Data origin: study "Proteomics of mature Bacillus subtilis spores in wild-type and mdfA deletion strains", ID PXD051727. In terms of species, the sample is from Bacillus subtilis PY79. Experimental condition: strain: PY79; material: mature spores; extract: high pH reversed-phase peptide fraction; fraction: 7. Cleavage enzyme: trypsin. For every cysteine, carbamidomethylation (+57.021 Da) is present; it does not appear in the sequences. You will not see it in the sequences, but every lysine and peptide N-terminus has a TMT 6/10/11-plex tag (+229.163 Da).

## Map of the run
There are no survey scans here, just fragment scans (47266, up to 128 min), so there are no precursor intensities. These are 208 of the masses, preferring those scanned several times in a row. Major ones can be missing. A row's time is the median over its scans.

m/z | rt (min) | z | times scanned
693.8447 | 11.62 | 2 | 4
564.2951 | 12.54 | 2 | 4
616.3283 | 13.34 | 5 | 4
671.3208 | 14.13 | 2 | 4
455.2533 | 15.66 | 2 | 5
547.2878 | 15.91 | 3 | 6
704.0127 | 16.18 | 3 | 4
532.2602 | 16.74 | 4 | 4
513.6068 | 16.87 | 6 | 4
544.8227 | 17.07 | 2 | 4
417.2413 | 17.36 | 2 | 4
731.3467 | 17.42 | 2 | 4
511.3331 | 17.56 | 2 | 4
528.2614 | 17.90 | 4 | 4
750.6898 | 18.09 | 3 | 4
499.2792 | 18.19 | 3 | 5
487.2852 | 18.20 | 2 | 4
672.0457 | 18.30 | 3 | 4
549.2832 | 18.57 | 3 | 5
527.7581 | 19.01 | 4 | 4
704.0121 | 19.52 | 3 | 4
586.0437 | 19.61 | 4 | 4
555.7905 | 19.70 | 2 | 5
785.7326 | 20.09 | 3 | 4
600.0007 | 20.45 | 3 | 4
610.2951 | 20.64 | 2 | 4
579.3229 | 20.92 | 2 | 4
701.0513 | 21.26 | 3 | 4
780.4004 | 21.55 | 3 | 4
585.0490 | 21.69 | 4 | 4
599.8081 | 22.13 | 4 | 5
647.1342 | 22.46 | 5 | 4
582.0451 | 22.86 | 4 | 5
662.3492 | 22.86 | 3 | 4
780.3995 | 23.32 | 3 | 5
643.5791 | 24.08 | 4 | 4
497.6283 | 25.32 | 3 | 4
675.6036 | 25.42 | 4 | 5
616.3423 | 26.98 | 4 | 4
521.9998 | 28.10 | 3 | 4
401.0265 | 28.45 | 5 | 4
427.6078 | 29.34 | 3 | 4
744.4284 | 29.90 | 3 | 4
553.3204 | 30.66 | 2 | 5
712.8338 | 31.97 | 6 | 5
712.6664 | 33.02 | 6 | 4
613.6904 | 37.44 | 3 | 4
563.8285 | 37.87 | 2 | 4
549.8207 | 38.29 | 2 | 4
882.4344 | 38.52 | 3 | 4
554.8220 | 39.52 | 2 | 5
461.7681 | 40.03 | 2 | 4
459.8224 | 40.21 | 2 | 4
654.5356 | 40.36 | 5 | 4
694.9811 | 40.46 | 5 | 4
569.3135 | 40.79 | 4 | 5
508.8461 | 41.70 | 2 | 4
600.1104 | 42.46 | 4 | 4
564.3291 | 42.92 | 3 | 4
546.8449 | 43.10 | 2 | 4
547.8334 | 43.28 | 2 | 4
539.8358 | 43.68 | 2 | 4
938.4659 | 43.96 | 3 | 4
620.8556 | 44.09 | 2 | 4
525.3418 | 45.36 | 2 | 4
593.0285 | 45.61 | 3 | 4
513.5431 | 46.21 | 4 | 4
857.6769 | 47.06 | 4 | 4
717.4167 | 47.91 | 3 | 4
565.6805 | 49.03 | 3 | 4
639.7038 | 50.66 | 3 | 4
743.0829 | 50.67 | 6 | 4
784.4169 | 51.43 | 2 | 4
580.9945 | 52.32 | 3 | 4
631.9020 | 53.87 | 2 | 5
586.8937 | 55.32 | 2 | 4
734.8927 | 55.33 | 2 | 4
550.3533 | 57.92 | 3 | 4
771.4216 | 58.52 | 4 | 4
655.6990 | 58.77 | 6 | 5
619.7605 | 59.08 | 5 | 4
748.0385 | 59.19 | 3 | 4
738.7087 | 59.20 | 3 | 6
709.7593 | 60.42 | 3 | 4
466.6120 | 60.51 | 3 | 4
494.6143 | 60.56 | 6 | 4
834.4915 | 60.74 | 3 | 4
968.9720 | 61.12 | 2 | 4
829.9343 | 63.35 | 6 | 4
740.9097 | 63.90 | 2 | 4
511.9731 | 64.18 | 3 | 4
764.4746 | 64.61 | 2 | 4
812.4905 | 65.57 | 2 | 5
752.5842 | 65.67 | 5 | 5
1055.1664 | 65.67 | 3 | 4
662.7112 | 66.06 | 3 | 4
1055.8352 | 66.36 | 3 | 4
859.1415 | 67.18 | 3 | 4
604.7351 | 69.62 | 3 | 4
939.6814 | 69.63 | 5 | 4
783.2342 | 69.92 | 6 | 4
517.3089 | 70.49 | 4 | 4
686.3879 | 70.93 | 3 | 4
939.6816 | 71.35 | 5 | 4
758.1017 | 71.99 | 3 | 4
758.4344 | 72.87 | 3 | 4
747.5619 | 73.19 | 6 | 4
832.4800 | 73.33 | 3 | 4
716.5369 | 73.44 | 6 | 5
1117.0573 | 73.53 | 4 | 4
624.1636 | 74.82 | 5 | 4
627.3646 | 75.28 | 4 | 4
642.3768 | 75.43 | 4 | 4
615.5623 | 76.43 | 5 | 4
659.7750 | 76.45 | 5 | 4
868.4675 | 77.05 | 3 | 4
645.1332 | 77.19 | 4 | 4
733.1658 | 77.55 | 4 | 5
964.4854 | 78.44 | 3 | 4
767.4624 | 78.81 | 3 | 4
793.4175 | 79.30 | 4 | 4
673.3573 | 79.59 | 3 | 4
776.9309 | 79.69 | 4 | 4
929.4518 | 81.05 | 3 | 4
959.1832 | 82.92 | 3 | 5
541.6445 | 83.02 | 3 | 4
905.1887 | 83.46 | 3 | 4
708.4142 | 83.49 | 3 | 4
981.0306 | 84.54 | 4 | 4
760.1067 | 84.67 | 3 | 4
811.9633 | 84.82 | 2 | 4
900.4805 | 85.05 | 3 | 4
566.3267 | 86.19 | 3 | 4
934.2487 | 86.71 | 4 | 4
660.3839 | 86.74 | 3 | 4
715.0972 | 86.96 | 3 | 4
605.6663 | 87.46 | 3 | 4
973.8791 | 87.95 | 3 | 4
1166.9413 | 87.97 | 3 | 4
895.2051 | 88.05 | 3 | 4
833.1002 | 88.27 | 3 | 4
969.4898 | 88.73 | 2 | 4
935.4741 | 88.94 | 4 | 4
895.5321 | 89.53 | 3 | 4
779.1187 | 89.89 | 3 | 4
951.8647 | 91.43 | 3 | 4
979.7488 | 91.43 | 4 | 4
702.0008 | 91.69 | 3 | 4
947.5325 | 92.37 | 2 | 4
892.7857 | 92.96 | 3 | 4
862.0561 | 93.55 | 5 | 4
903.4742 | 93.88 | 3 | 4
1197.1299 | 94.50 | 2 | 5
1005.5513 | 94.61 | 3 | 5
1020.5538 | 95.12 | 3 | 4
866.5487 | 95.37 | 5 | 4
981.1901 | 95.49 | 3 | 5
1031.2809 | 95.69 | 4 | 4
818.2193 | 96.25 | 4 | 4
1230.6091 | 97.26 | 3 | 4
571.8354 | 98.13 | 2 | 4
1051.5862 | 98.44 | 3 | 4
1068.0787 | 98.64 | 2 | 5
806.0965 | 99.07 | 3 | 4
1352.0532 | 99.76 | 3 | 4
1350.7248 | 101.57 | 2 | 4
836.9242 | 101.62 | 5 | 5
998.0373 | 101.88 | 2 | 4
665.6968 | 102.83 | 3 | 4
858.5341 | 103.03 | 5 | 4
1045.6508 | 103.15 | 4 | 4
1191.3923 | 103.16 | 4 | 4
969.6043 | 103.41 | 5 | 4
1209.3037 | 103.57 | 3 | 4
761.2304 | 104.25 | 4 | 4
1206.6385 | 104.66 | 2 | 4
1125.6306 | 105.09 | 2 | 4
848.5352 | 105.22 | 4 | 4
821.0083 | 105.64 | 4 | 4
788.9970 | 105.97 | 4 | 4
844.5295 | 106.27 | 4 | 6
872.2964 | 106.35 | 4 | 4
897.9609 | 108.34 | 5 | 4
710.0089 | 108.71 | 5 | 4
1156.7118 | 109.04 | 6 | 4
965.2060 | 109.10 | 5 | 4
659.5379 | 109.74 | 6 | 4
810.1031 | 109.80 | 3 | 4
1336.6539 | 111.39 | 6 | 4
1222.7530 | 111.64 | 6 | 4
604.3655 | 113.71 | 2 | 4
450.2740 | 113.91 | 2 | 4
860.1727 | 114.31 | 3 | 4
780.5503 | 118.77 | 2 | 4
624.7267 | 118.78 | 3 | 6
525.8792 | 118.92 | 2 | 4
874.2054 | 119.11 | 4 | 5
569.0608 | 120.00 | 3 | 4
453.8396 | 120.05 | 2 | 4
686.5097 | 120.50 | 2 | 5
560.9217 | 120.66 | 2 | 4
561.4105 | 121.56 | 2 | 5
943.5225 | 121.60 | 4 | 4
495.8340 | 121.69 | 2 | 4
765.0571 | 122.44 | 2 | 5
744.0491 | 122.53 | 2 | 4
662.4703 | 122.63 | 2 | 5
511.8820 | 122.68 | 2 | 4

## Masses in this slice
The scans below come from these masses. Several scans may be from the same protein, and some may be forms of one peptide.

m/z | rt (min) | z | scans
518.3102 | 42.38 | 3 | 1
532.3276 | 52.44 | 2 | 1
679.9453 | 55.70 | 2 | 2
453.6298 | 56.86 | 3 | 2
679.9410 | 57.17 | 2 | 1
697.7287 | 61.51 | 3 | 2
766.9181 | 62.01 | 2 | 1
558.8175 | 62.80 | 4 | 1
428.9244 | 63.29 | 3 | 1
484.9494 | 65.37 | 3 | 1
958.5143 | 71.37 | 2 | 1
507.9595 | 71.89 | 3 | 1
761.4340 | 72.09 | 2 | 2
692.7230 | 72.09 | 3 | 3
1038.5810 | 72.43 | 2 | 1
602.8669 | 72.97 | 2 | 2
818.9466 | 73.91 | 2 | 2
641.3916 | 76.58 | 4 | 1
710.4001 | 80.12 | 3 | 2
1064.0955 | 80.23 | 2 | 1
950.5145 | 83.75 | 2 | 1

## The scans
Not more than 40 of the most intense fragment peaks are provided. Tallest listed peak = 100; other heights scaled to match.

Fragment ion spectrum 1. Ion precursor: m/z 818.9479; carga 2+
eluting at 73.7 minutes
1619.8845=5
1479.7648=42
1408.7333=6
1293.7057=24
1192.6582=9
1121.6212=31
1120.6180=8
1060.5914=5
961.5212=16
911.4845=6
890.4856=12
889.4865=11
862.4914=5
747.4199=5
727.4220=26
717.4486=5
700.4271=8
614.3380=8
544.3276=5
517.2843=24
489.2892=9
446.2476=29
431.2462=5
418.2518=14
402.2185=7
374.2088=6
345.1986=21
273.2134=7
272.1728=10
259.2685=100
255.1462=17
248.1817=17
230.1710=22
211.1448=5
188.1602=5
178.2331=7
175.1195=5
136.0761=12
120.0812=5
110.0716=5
Match: DTAPLYAVASFPR
Probability correct: 0.99
Source protein: Uncharacterized protein YjdH (yjdH, O31649)
Peak assignments: 175.12 -> y1, 272.17 -> y2, 747.42 -> y7, 374.21 -> y7++, 1120.62 -> y10, 345.20 -> b1, 446.25 -> b2, 517.28 -> b3, 614.34 -> b4, 727.42 -> b5, 890.49 -> b6, 961.52 -> b7, 1060.59 -> b8, 255.15 -> y2-NH3, 402.22 -> y3-NH3, 418.25 -> a2, 489.29 -> a3, 862.49 -> a6, 211.14 -> int. PL, 120.08 -> imm. F, 136.08 -> imm. Y, 230.17 -> tag ion

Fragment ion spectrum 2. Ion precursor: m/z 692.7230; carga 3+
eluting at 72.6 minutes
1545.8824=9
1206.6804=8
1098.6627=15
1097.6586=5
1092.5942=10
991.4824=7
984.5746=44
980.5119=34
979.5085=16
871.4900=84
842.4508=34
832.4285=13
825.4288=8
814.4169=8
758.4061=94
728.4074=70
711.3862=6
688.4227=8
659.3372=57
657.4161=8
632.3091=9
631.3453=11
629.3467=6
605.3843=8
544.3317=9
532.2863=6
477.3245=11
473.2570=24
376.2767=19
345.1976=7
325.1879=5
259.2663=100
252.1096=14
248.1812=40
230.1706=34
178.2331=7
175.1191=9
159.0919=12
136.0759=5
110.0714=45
Match: N[Deamidated]QWVIIIHNPVQTQR
Probability correct: 0.98
Source protein: Uncharacterized protein YjdH (yjdH, O31649)
Peak assignments: 175.12 -> y1, 532.29 -> y4, 728.41 -> y6, 842.45 -> y7, 979.51 -> y8, 1092.59 -> y9, 345.20 -> b1, 473.26 -> b2, 659.34 -> b3, 758.41 -> b4, 871.49 -> b5, 984.57 -> b6, 1097.66 -> b7, 711.39 -> y6-NH3, 825.43 -> y7-NH3, 252.11 -> int. HN, 325.19 -> int. PVQ, 110.07 -> imm. H, 159.09 -> imm. W, 230.17 -> tag ion

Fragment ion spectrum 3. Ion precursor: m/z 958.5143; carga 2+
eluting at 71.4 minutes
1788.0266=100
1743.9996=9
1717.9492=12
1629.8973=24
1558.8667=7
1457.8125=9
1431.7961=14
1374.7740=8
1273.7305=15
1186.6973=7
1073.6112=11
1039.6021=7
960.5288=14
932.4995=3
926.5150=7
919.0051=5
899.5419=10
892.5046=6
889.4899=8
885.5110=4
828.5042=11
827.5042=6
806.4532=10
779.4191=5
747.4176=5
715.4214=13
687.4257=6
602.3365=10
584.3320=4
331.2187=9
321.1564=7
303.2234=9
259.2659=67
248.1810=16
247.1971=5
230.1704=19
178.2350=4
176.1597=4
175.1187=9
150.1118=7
Match: TM[Oxidation]TSLLAM[Oxidation]GAGALVYR
Probability correct: 0.90
Source protein: Uncharacterized protein YrzQ (yrzQ, C0H461)
Peak assignments: 175.12 -> y1, 806.45 -> y8, 331.22 -> b1, 779.42 -> b5, 892.50 -> b6, 321.16 -> y2-NH3, 889.49 -> y9-CH4SO, 960.53 -> y10-CH4SO, 1073.61 -> y11-CH4SO, 1186.70 -> y12-CH4SO, 1273.73 -> y13-CH4SO, 1374.77 -> y14-CH4SO, 602.34 -> b4-CH4SO, 715.42 -> b5-CH4SO, 828.50 -> b6-CH4SO, 899.54 -> b7-CH4SO, 303.22 -> a1, 926.52 -> parent-CH4SO++, 230.17 -> tag ion

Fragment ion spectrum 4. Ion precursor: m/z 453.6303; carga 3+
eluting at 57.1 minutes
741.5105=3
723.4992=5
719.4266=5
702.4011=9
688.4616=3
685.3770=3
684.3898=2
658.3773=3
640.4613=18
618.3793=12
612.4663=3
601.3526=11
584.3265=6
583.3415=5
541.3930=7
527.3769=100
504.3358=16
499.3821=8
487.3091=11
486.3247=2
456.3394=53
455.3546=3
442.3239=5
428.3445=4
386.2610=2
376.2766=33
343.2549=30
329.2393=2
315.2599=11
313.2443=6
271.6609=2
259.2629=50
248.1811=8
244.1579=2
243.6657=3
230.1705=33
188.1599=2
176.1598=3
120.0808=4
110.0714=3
Match: IIAITNQK
Probability correct: 0.99
Source protein: Sporulation initiation inhibitor protein Soj (soj, P37522)
Peak assignments: 376.28 -> y1, 504.34 -> y2, 618.38 -> y3, 719.43 -> y4, 343.25 -> b1, 456.34 -> b2, 527.38 -> b3, 640.46 -> b4, 741.51 -> b5, 486.32 -> y2-H2O, 487.31 -> y2-NH3, 244.16 -> y2-NH3++, 601.35 -> y3-NH3, 702.40 -> y4-NH3, 723.50 -> b5-H2O, 315.26 -> a1, 428.34 -> a2, 499.38 -> a3, 612.47 -> a4, 230.17 -> tag ion

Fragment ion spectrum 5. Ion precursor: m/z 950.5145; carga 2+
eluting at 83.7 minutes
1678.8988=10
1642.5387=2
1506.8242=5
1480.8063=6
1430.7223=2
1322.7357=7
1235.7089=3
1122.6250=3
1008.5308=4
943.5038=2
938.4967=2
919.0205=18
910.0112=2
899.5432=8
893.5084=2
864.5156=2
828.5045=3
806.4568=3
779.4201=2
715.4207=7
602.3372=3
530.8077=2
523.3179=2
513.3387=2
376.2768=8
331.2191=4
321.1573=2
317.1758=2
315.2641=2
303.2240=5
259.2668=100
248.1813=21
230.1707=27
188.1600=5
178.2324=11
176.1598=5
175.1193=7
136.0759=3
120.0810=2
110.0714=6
Compared with scan 3, the neutral mass is about 16.00 Da lighter. Recurring here: that scan's b1, b5, y1 and y8.
Match: TM[Oxidation]TSLLAMGAGALVYR
Probability correct: 0.90
Source protein: Uncharacterized protein YrzQ (yrzQ, C0H461)
Peak assignments: 175.12 -> y1, 806.46 -> y8, 1008.53 -> y10, 331.22 -> b1, 779.42 -> b5, 321.16 -> y2-NH3, 602.34 -> b4-CH4SO, 715.42 -> b5-CH4SO, 828.50 -> b6-CH4SO, 899.54 -> b7-CH4SO, 303.22 -> a1, 136.08 -> imm. Y, 230.17 -> tag ion

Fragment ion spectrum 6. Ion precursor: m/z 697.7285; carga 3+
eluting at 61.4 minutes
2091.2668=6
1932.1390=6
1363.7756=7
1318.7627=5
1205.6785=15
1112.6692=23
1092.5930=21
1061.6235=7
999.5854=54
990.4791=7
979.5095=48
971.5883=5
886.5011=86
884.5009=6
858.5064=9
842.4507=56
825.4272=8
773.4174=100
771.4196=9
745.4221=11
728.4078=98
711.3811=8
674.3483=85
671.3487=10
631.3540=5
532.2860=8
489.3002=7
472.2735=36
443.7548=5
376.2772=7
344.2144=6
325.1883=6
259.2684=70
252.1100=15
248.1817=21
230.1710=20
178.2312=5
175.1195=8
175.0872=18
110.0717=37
Against scan 2, this peptide measures about 15.02 Da heavier. Recurring here: scan 2's y1, y4, y6, y7, y8 and y9. Moved by the same mass: that scan's b3 to 674.35, b4 to 773.42, b5 to 886.50, b6 to 999.59, b7 to 1112.67.
Match: NQW[Oxidation]VIIIHNPVQTQR
Probability correct: 0.90
Source protein: Uncharacterized protein YjdH (yjdH, O31649)
Peak assignments: 175.12 -> y1, 532.29 -> y4, 631.35 -> y5, 728.41 -> y6, 842.45 -> y7, 979.51 -> y8, 1092.59 -> y9, 1205.68 -> y10, 1318.76 -> y11, 344.21 -> b1, 472.27 -> b2, 674.35 -> b3, 773.42 -> b4, 886.50 -> b5, 999.59 -> b6, 1112.67 -> b7, 1363.78 -> b9, 711.38 -> y6-NH3, 825.43 -> y7-NH3, 745.42 -> a4, 858.51 -> a5, 971.59 -> a6, 252.11 -> int. HN, 325.19 -> int. PVQ, 110.07 -> imm. H, 230.17 -> tag ion

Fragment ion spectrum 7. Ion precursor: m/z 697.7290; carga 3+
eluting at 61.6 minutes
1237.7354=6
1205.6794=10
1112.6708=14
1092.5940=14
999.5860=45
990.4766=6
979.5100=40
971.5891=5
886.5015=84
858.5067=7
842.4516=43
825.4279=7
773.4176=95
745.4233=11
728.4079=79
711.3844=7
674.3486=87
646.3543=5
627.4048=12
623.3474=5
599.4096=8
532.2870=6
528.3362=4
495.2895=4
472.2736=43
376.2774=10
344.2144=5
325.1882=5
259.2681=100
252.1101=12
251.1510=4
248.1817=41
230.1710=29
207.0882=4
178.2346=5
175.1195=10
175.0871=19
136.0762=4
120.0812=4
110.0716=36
The same precursor as scan 6 and at about the same time. Recurring here: that scan's b7, y1, y4, y6, y7, y8, y9 and y10.
Match: NQW[Oxidation]VIIIHNPVQTQR
Probability correct: 0.90
Source protein: Uncharacterized protein YjdH (yjdH, O31649)
Peak assignments: 175.12 -> y1, 532.29 -> y4, 728.41 -> y6, 842.45 -> y7, 979.51 -> y8, 1092.59 -> y9, 1205.68 -> y10, 344.21 -> b1, 472.27 -> b2, 674.35 -> b3, 773.42 -> b4, 886.50 -> b5, 999.59 -> b6, 1112.67 -> b7, 711.38 -> y6-NH3, 825.43 -> y7-NH3, 646.35 -> a3, 745.42 -> a4, 858.51 -> a5, 971.59 -> a6, 251.15 -> int. IH, 252.11 -> int. HN, 325.19 -> int. PVQ, 110.07 -> imm. H, 230.17 -> tag ion

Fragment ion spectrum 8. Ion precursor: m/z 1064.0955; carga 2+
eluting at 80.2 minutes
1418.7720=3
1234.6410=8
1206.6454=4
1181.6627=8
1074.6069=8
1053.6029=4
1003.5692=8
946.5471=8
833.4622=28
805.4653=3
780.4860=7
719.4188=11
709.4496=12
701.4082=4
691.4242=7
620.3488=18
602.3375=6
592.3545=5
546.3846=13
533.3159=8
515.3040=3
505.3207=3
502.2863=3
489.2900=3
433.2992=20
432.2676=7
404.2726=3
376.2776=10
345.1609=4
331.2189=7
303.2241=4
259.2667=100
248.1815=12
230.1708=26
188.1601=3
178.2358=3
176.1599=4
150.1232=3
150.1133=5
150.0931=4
Match: TTTSVNLGACLAYIGK
Probability correct: 0.99
Source protein: Sporulation initiation inhibitor protein Soj (soj, P37522)
Peak assignments: 376.28 -> y1, 433.30 -> y2, 546.38 -> y3, 709.45 -> y4, 780.49 -> y5, 1053.60 -> y7, 1181.66 -> y9, 331.22 -> b1, 432.27 -> b2, 533.32 -> b3, 620.35 -> b4, 719.42 -> b5, 833.46 -> b6, 946.55 -> b7, 1003.57 -> b8, 1074.61 -> b9, 1234.64 -> b10, 1418.77 -> b12, 515.30 -> b3-H2O, 602.34 -> b4-H2O, 701.41 -> b5-H2O, 303.22 -> a1, 404.27 -> a2, 505.32 -> a3, 592.35 -> a4, 691.42 -> a5, 805.47 -> a6, 1206.65 -> a10, 345.16 -> int. ACL, 230.17 -> tag ion

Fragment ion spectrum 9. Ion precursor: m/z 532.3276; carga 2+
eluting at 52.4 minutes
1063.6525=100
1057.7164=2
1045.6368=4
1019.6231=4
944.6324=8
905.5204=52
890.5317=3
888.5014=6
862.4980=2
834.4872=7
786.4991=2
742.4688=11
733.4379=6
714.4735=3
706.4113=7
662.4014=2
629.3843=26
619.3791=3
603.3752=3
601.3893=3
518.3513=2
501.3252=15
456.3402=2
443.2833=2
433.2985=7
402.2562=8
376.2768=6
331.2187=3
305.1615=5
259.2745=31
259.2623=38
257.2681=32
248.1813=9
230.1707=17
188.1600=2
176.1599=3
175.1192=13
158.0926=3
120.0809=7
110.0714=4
Match: TAVQLFR
Probability correct: 0.99
Source protein: Uncharacterized HTH-type transcriptional regulator YcgE (ycgE, O31472)
Peak assignments: 175.12 -> y1, 662.40 -> y5, 733.44 -> y6, 331.22 -> b1, 402.26 -> b2, 501.33 -> b3, 629.38 -> b4, 742.47 -> b5, 158.09 -> y1-NH3, 305.16 -> y2-NH3, 601.39 -> a4, 714.47 -> a5, 1063.65 -> parent, 120.08 -> imm. F, 230.17 -> tag ion

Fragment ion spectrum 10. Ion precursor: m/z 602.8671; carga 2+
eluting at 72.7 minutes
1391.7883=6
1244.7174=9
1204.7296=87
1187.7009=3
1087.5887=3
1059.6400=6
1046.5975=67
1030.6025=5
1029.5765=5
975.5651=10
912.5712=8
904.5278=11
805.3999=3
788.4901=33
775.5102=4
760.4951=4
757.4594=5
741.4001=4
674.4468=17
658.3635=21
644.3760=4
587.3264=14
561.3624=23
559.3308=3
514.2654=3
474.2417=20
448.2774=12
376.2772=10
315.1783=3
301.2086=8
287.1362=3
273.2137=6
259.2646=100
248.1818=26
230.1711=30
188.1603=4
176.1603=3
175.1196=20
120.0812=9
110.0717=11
Match: AFLLNIER
Probability correct: 0.99
Source protein: Methylated-DNA--protein-cysteine methyltransferase, constitutive (ogt, P11742)
Peak assignments: 175.12 -> y1, 644.38 -> y5, 757.46 -> y6, 904.53 -> y7, 301.21 -> b1, 448.28 -> b2, 561.36 -> b3, 674.45 -> b4, 788.49 -> b5, 287.14 -> y2-NH3, 514.27 -> y4-NH3, 273.21 -> a1, 760.50 -> a5, 1204.73 -> parent, 120.08 -> imm. F, 230.17 -> tag ion

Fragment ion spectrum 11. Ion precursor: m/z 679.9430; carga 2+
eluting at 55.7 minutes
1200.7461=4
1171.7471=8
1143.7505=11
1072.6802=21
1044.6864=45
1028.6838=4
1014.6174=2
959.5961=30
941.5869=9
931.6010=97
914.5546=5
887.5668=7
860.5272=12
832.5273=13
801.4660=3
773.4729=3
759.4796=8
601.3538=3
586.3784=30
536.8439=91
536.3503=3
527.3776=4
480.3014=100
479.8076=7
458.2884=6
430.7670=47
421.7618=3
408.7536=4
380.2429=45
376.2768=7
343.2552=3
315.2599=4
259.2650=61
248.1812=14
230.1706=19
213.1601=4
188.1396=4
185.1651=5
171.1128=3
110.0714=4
Same neutral mass as scan 4, in a different charge state. The peaks in common include scan 4's b1, b3 and y1.
Match: IIAITNQK
Probability correct: 0.70
Next best: LLERELK (0.20)
Different peptides fit this precursor.
Source protein: Sporulation initiation inhibitor protein Soj (soj, P37522), if the peptide is right
Peak assignments under the best match: 376.28 -> y1, 343.26 -> b1, 527.38 -> b3, 601.35 -> y3-NH3, 315.26 -> a1, 230.17 -> tag ion

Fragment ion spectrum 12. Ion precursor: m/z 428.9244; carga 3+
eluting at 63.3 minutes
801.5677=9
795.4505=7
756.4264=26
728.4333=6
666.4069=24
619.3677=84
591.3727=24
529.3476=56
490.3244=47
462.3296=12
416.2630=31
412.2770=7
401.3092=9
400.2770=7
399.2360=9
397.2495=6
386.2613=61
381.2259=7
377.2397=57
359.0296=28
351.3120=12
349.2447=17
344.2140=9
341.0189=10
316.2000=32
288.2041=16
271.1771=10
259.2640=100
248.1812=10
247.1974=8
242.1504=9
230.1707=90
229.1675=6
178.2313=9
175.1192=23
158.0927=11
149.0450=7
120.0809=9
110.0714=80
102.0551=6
Match: FLEHLQLR
Probability correct: 0.50
Next best: FLEHIQLR (0.50)
The sequence fits with Ile and with Leu.
Source protein: Putative hydrolase YdeN (ydeN, P96671)
Peak assignments under the best match: 175.12 -> y1, 288.20 -> y2, 416.26 -> y3, 529.35 -> y4, 666.41 -> y5, 795.45 -> y6, 377.24 -> b1, 490.32 -> b2, 619.37 -> b3, 756.43 -> b4, 158.09 -> y1-NH3, 271.18 -> y2-NH3, 399.24 -> y3-NH3, 349.24 -> a1, 462.33 -> a2, 591.37 -> a3, 728.43 -> a4, 242.15 -> int. LQ, 102.06 -> imm. E, 110.07 -> imm. H, 120.08 -> imm. F, 230.17 -> tag ion

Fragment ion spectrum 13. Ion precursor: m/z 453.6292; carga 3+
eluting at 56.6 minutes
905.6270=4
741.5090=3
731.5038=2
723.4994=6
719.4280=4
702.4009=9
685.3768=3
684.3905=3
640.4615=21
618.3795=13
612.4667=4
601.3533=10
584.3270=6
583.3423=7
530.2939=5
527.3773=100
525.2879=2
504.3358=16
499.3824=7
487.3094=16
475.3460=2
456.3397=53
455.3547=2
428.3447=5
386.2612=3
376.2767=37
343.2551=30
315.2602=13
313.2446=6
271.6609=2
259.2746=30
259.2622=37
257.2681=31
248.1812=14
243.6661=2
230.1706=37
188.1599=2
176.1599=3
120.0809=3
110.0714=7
Same precursor as scan 4. The peaks in common include that scan's b2, b3, b4, b5, y1, y2, y3 and y4.
Match: IIAITNQK
Probability correct: 0.99
Source protein: Sporulation initiation inhibitor protein Soj (soj, P37522)
Peak assignments: 376.28 -> y1, 504.34 -> y2, 618.38 -> y3, 719.43 -> y4, 343.26 -> b1, 456.34 -> b2, 527.38 -> b3, 640.46 -> b4, 741.51 -> b5, 487.31 -> y2-NH3, 601.35 -> y3-NH3, 702.40 -> y4-NH3, 723.50 -> b5-H2O, 315.26 -> a1, 428.34 -> a2, 499.38 -> a3, 612.47 -> a4, 230.17 -> tag ion

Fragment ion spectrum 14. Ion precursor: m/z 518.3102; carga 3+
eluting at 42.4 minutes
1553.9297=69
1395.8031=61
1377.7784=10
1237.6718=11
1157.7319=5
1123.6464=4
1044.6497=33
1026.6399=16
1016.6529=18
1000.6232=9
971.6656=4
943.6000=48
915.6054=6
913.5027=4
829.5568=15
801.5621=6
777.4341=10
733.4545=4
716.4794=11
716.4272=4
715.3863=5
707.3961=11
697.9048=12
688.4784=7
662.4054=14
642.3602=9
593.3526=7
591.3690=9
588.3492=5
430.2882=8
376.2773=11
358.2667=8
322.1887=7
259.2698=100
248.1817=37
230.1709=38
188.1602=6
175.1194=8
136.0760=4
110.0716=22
Match: SLYNLGGSKR
Probability correct: 0.90
Source protein: Keratin, type II cytoskeletal 5 (KRT5, P13647, Homo sapiens) (or a close relative), a common contaminant
Peak assignments: 175.12 -> y1, 733.45 -> y5, 1123.65 -> y8, 430.29 -> b2, 593.35 -> b3, 707.40 -> b4, 716.43 -> y5-NH3, 136.08 -> imm. Y, 230.17 -> tag ion

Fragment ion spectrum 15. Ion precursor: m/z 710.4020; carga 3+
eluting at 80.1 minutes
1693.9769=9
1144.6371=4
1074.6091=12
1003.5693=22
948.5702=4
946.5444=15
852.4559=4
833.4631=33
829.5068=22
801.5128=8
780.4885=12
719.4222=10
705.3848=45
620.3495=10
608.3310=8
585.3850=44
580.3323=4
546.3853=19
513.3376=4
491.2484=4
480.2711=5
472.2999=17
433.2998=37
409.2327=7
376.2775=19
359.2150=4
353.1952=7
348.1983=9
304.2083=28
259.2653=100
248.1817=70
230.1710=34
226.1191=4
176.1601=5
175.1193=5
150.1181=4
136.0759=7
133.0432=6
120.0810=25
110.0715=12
Match: TTTSVNLGACLAYIGK with an M+2 precursor
Probability correct: 0.99
Source protein: Sporulation initiation inhibitor protein Soj (soj, P37522)
Peak assignments: 376.28 -> y1, 433.30 -> y2, 546.39 -> y3, 780.49 -> y5, 620.35 -> b4, 719.42 -> b5, 833.46 -> b6, 946.54 -> b7, 1003.57 -> b8, 1074.61 -> b9, 133.04 -> imm. C(cam), 136.08 -> imm. Y, 230.17 -> tag ion

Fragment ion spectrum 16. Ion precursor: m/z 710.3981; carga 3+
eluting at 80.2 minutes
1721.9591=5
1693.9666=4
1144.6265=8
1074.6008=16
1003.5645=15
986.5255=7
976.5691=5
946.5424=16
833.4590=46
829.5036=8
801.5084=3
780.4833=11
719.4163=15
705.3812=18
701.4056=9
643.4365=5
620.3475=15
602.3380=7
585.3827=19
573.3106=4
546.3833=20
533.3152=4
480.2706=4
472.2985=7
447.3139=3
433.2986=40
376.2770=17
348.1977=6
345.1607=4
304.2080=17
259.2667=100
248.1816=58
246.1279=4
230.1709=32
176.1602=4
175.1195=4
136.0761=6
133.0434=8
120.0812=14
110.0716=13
Match: TTTSVNLGACLAYIGK with an M+2 precursor
Probability correct: 0.99
Source protein: Sporulation initiation inhibitor protein Soj (soj, P37522)
Peak assignments: 376.28 -> y1, 433.30 -> y2, 546.38 -> y3, 780.48 -> y5, 533.32 -> b3, 620.35 -> b4, 719.42 -> b5, 833.46 -> b6, 946.54 -> b7, 1003.56 -> b8, 1074.60 -> b9, 602.34 -> b4-H2O, 701.41 -> b5-H2O, 345.16 -> int. ACL, 133.04 -> imm. C(cam), 136.08 -> imm. Y, 230.17 -> tag ion

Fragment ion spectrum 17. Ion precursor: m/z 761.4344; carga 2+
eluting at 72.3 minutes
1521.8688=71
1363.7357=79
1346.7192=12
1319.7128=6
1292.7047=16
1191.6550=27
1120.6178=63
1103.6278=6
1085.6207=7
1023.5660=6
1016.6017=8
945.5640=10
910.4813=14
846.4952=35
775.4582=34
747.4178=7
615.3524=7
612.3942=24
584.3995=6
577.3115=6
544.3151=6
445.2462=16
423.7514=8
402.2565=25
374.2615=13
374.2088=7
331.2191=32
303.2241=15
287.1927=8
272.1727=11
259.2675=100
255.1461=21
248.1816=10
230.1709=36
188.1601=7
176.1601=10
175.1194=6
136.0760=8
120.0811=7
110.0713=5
Compared with scan 1, this peptide measures about 115.03 Da lighter. Recurring here: scan 1's y1, y2, y7, y7++ and y10. Shifted by that mass: that scan's b2 to 331.22 (b1 here), b3 to 402.26 (b2 here), b5 to 612.39 (b4 here), b6 to 775.46 (b5 here), b7 to 846.50 (b6 here).
Match: TAPLYAVASFPR
Probability correct: 0.99
Source protein: Uncharacterized protein YjdH (yjdH, O31649)
Peak assignments: 175.12 -> y1, 272.17 -> y2, 577.31 -> y5, 747.42 -> y7, 374.21 -> y7++, 910.48 -> y8, 1023.57 -> y9, 1120.62 -> y10, 1191.66 -> y11, 331.22 -> b1, 402.26 -> b2, 612.39 -> b4, 775.46 -> b5, 846.50 -> b6, 945.56 -> b7, 1016.60 -> b8, 1103.63 -> b9, 255.15 -> y2-NH3, 1085.62 -> b9-H2O, 303.22 -> a1, 374.26 -> a2, 584.40 -> a4, 1521.87 -> parent, 445.25 -> int. APLY, 544.32 -> int. PLYAV, 615.35 -> int. PLYAVA, 120.08 -> imm. F, 136.08 -> imm. Y, 230.17 -> tag ion

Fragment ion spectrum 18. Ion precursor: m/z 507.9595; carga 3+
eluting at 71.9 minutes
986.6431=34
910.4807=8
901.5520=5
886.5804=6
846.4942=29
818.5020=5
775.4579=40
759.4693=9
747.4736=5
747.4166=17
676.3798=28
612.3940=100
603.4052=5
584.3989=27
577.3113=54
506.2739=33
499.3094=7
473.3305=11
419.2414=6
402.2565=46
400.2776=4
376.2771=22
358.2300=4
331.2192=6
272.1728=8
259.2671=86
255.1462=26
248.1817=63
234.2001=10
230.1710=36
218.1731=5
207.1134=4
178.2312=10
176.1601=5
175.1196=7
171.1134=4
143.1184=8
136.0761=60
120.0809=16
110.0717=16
Same neutral mass as scan 17, at another charge and at about the same time. The peaks in common include scan 17's b4, b5, b6, y1, y2, y5, y7 and y8.
Match: TAPLYAVASFPR
Probability correct: 0.99
Source protein: Uncharacterized protein YjdH (yjdH, O31649)
Peak assignments: 175.12 -> y1, 272.17 -> y2, 419.24 -> y3, 506.27 -> y4, 577.31 -> y5, 676.38 -> y6, 747.42 -> y7, 910.48 -> y8, 331.22 -> b1, 402.26 -> b2, 499.31 -> b3, 612.39 -> b4, 775.46 -> b5, 846.49 -> b6, 255.15 -> y2-NH3, 584.40 -> a4, 818.50 -> a6, 143.12 -> int. AV-CO, 171.11 -> int. AV, 120.08 -> imm. F, 136.08 -> imm. Y, 230.17 -> tag ion

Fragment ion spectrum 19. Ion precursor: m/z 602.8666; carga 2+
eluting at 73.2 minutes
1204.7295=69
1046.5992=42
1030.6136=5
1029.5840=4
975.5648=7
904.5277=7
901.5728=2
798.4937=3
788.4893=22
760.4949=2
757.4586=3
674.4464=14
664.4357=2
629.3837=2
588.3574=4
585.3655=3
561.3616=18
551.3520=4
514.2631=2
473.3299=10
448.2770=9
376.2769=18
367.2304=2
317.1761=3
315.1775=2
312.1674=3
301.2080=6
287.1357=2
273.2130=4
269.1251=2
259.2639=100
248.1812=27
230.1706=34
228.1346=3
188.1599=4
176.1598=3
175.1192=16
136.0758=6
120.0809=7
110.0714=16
The same precursor as scan 10. Shared peaks include that scan's b1, b2, b3, b4, b5, y1, y6 and y7.
Match: AFLLNIER
Probability correct: 0.99
Source protein: Methylated-DNA--protein-cysteine methyltransferase, constitutive (ogt, P11742)
Peak assignments: 175.12 -> y1, 757.46 -> y6, 904.53 -> y7, 301.21 -> b1, 448.28 -> b2, 561.36 -> b3, 674.45 -> b4, 788.49 -> b5, 901.57 -> b6, 1030.61 -> b7, 287.14 -> y2-NH3, 514.26 -> y4-NH3, 273.21 -> a1, 760.49 -> a5, 1204.73 -> parent, 120.08 -> imm. F, 230.17 -> tag ion

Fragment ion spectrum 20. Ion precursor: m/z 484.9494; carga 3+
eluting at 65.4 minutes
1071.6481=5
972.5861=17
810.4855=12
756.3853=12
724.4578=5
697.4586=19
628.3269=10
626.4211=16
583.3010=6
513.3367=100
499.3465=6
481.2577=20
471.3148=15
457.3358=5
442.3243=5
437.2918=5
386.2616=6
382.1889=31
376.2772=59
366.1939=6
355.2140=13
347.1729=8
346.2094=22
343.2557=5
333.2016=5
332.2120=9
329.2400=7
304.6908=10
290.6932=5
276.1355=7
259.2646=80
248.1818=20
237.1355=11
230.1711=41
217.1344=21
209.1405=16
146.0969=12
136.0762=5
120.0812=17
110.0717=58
Match: none found

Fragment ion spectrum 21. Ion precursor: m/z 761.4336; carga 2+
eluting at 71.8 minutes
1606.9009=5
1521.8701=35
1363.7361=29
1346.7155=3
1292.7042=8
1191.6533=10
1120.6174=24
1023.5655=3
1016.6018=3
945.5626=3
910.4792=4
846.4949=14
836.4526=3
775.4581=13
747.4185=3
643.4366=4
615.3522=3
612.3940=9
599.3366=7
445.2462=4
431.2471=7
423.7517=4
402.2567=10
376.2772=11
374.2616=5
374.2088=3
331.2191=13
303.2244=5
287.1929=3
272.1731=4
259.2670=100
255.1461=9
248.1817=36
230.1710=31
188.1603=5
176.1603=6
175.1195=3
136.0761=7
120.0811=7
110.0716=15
The same precursor as scan 17. Recurring here: scan 17's y1, y2, y7, y7++, y8, y9, y10 and y11.
Match: TAPLYAVASFPR
Probability correct: 0.99
Source protein: Uncharacterized protein YjdH (yjdH, O31649)
Peak assignments: 175.12 -> y1, 272.17 -> y2, 747.42 -> y7, 374.21 -> y7++, 910.48 -> y8, 1023.57 -> y9, 1120.62 -> y10, 1191.65 -> y11, 331.22 -> b1, 402.26 -> b2, 612.39 -> b4, 775.46 -> b5, 846.49 -> b6, 945.56 -> b7, 1016.60 -> b8, 255.15 -> y2-NH3, 303.22 -> a1, 374.26 -> a2, 1521.87 -> parent, 445.25 -> int. APLY, 615.35 -> int. PLYAVA, 120.08 -> imm. F, 136.08 -> imm. Y, 230.17 -> tag ion

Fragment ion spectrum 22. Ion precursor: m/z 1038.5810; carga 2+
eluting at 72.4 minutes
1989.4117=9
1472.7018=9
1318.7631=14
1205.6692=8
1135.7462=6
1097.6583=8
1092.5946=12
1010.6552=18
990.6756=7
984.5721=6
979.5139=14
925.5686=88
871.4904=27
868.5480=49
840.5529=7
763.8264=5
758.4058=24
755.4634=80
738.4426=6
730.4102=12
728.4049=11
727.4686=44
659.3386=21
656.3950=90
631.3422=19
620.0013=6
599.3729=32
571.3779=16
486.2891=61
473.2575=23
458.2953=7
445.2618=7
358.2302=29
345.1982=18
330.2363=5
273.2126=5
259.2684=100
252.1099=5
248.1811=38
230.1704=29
The same neutral mass as scan 2, in a different charge state and at about the same time. Recurring here: scan 2's b3, b4, b5, b6, b7, y6, y8 and y9.
Match: N[Deamidated]QWVIIIHNPVQTQR
Probability correct: 0.99
Source protein: Uncharacterized protein YjdH (yjdH, O31649)
Peak assignments: 728.40 -> y6, 979.51 -> y8, 1092.59 -> y9, 1205.67 -> y10, 1318.76 -> y11, 345.20 -> b1, 473.26 -> b2, 659.34 -> b3, 758.41 -> b4, 871.49 -> b5, 984.57 -> b6, 1097.66 -> b7, 445.26 -> a2, 730.41 -> a4, 230.17 -> tag ion

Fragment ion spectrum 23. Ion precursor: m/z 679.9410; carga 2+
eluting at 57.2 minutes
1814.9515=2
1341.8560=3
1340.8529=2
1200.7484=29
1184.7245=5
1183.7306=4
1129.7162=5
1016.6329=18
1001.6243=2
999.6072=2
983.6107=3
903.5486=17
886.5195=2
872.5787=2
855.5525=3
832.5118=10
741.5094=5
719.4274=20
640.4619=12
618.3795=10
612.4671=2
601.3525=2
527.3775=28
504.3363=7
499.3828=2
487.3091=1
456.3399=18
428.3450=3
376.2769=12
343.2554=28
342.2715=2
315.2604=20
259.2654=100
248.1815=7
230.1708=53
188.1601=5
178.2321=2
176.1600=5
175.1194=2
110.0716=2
Same neutral mass as scan 4, at another charge and at about the same time. Recurring here: that scan's b2, b3, b4, b5, y1, y2, y3 and y4.
Match: IIAITNQK
Probability correct: 0.99
Source protein: Sporulation initiation inhibitor protein Soj (soj, P37522)
Peak assignments: 376.28 -> y1, 504.34 -> y2, 618.38 -> y3, 719.43 -> y4, 832.51 -> y5, 903.55 -> y6, 1016.63 -> y7, 343.26 -> b1, 456.34 -> b2, 527.38 -> b3, 640.46 -> b4, 741.51 -> b5, 855.55 -> b6, 983.61 -> b7, 487.31 -> y2-NH3, 601.35 -> y3-NH3, 886.52 -> y6-NH3, 999.61 -> y7-NH3, 315.26 -> a1, 428.35 -> a2, 499.38 -> a3, 612.47 -> a4, 230.17 -> tag ion

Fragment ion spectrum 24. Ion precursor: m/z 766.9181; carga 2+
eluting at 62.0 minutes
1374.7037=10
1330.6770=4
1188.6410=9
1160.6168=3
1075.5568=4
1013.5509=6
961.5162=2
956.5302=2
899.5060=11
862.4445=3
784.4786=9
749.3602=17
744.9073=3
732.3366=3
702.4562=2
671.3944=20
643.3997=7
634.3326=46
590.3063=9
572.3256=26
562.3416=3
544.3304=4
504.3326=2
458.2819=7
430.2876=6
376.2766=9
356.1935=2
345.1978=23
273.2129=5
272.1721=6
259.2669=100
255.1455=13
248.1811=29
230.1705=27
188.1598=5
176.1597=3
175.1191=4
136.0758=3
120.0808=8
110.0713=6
Match: DINVIN[Deamidated]GGFTPR
Probability correct: 0.99
Source protein: Uncharacterized protein YjdH (yjdH, O31649)
Peak assignments: 175.12 -> y1, 272.17 -> y2, 634.33 -> y6, 749.36 -> y7, 862.44 -> y8, 961.52 -> y9, 1075.56 -> y10, 1188.64 -> y11, 345.20 -> b1, 458.28 -> b2, 572.33 -> b3, 671.39 -> b4, 784.48 -> b5, 899.51 -> b6, 956.53 -> b7, 1013.55 -> b8, 1160.62 -> b9, 255.15 -> y2-NH3, 356.19 -> y3-NH3, 732.34 -> y7-NH3, 430.29 -> a2, 544.33 -> a3, 643.40 -> a4, 120.08 -> imm. F, 230.17 -> tag ion

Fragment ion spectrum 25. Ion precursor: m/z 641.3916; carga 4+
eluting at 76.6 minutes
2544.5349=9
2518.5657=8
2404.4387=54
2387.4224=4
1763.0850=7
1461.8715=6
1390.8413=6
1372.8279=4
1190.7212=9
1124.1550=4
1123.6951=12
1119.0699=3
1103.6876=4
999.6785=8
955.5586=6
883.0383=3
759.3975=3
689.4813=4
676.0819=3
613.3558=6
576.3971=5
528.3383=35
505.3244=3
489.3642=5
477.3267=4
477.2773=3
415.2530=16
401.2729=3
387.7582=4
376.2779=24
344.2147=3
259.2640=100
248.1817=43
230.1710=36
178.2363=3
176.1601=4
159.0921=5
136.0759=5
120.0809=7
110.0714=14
Match: KTGLSTGSVTALVDRLEK
Probability correct: 0.90
Source protein: Uncharacterized HTH-type transcriptional regulator YcgE (ycgE, O31472)
Peak assignments: 376.28 -> y1, 505.32 -> y2, 387.76 -> y4++, 1372.83 -> y10, 1103.69 -> b7, 1190.72 -> b8, 1390.84 -> b10, 1461.87 -> b11, 230.17 -> tag ion

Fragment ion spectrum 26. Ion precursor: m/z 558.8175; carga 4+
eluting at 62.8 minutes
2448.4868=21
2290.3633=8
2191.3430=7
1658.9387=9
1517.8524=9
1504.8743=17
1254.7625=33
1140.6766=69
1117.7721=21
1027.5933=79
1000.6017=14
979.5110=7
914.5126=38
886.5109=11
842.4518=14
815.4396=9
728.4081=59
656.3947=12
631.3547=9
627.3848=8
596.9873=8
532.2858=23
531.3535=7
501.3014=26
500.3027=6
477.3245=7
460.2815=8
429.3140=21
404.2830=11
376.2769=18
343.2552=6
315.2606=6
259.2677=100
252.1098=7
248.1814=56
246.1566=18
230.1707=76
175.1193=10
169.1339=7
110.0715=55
Against scan 22, the neutral mass is about 156.09 Da heavier. Recurring here: scan 22's y6 and y8. Shifted by that mass: that scan's b1 to 501.30 (b2 here), b3 to 815.44 (b4 here), b4 to 914.51 (b5 here), b5 to 1027.59 (b6 here), b6 to 1140.68 (b7 here).
Match: RN[Deamidated]QWVIIIHNPVQTQR
Probability correct: 0.95
Source protein: Uncharacterized protein YjdH (yjdH, O31649)
Peak assignments: 175.12 -> y1, 532.29 -> y4, 631.35 -> y5, 728.41 -> y6, 842.45 -> y7, 979.51 -> y8, 501.30 -> b2, 815.44 -> b4, 914.51 -> b5, 1027.59 -> b6, 1140.68 -> b7, 627.38 -> b8++, 1504.87 -> b10, 886.51 -> a5, 252.11 -> int. HN, 110.07 -> imm. H, 230.17 -> tag ion

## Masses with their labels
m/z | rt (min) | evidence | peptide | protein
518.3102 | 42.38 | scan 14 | SLYNLGGSKR | KRT5 of Homo sapiens (or a close relative), a contaminant
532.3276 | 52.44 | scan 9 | TAVQLFR | ycgE
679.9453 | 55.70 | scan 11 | IIAITNQK (uncertain) | soj, if the peptide is right
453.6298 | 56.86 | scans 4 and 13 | IIAITNQK | soj
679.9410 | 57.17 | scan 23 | IIAITNQK | soj
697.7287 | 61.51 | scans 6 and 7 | NQW[Oxidation]VIIIHNPVQTQR | yjdH
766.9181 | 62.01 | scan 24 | DINVIN[Deamidated]GGFTPR | yjdH
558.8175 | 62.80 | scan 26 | RN[Deamidated]QWVIIIHNPVQTQR | yjdH
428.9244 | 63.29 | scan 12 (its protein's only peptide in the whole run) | FLEHLQLR (I or L uncertain) | ydeN (rests on one peptide)
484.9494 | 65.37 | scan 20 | no label | -
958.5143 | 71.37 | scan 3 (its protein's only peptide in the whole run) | TM[Oxidation]TSLLAM[Oxidation]GAGALVYR | yrzQ (rests on one peptide)
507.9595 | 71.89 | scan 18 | TAPLYAVASFPR | yjdH
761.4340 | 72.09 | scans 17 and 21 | TAPLYAVASFPR | yjdH
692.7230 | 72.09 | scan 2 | N[Deamidated]QWVIIIHNPVQTQR | yjdH
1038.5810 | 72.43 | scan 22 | N[Deamidated]QWVIIIHNPVQTQR | yjdH
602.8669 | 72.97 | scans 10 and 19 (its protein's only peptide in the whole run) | AFLLNIER | ogt (rests on one peptide)
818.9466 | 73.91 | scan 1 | DTAPLYAVASFPR | yjdH
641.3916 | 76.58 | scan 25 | KTGLSTGSVTALVDRLEK | ycgE
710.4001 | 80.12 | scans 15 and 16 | TTTSVNLGACLAYIGK with an M+2 precursor | soj
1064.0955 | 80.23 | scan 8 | TTTSVNLGACLAYIGK | soj
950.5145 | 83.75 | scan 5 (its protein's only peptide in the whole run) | TM[Oxidation]TSLLAMGAGALVYR | yrzQ (rests on one peptide)

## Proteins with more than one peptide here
- Scans 1, 2, 6, 7, 17, 18, 21, 22, 24 and 26: 5 peptides of Uncharacterized protein YjdH (yjdH, O31649). These scans cover residues 80-104 and 106-121 of its 131 residues.
- Scans 4, 8, 13, 15, 16 and 23: 2 peptides of Sporulation initiation inhibitor protein Soj (soj, P37522). These scans cover residues 4-11 and 17-32 of its 253 residues. Scan 11 may belong here too.
- Scans 9 and 25: 2 peptides of Uncharacterized HTH-type transcriptional regulator YcgE (ycgE, O31472). These scans cover residues 13-19 and 63-80 of its 154 residues.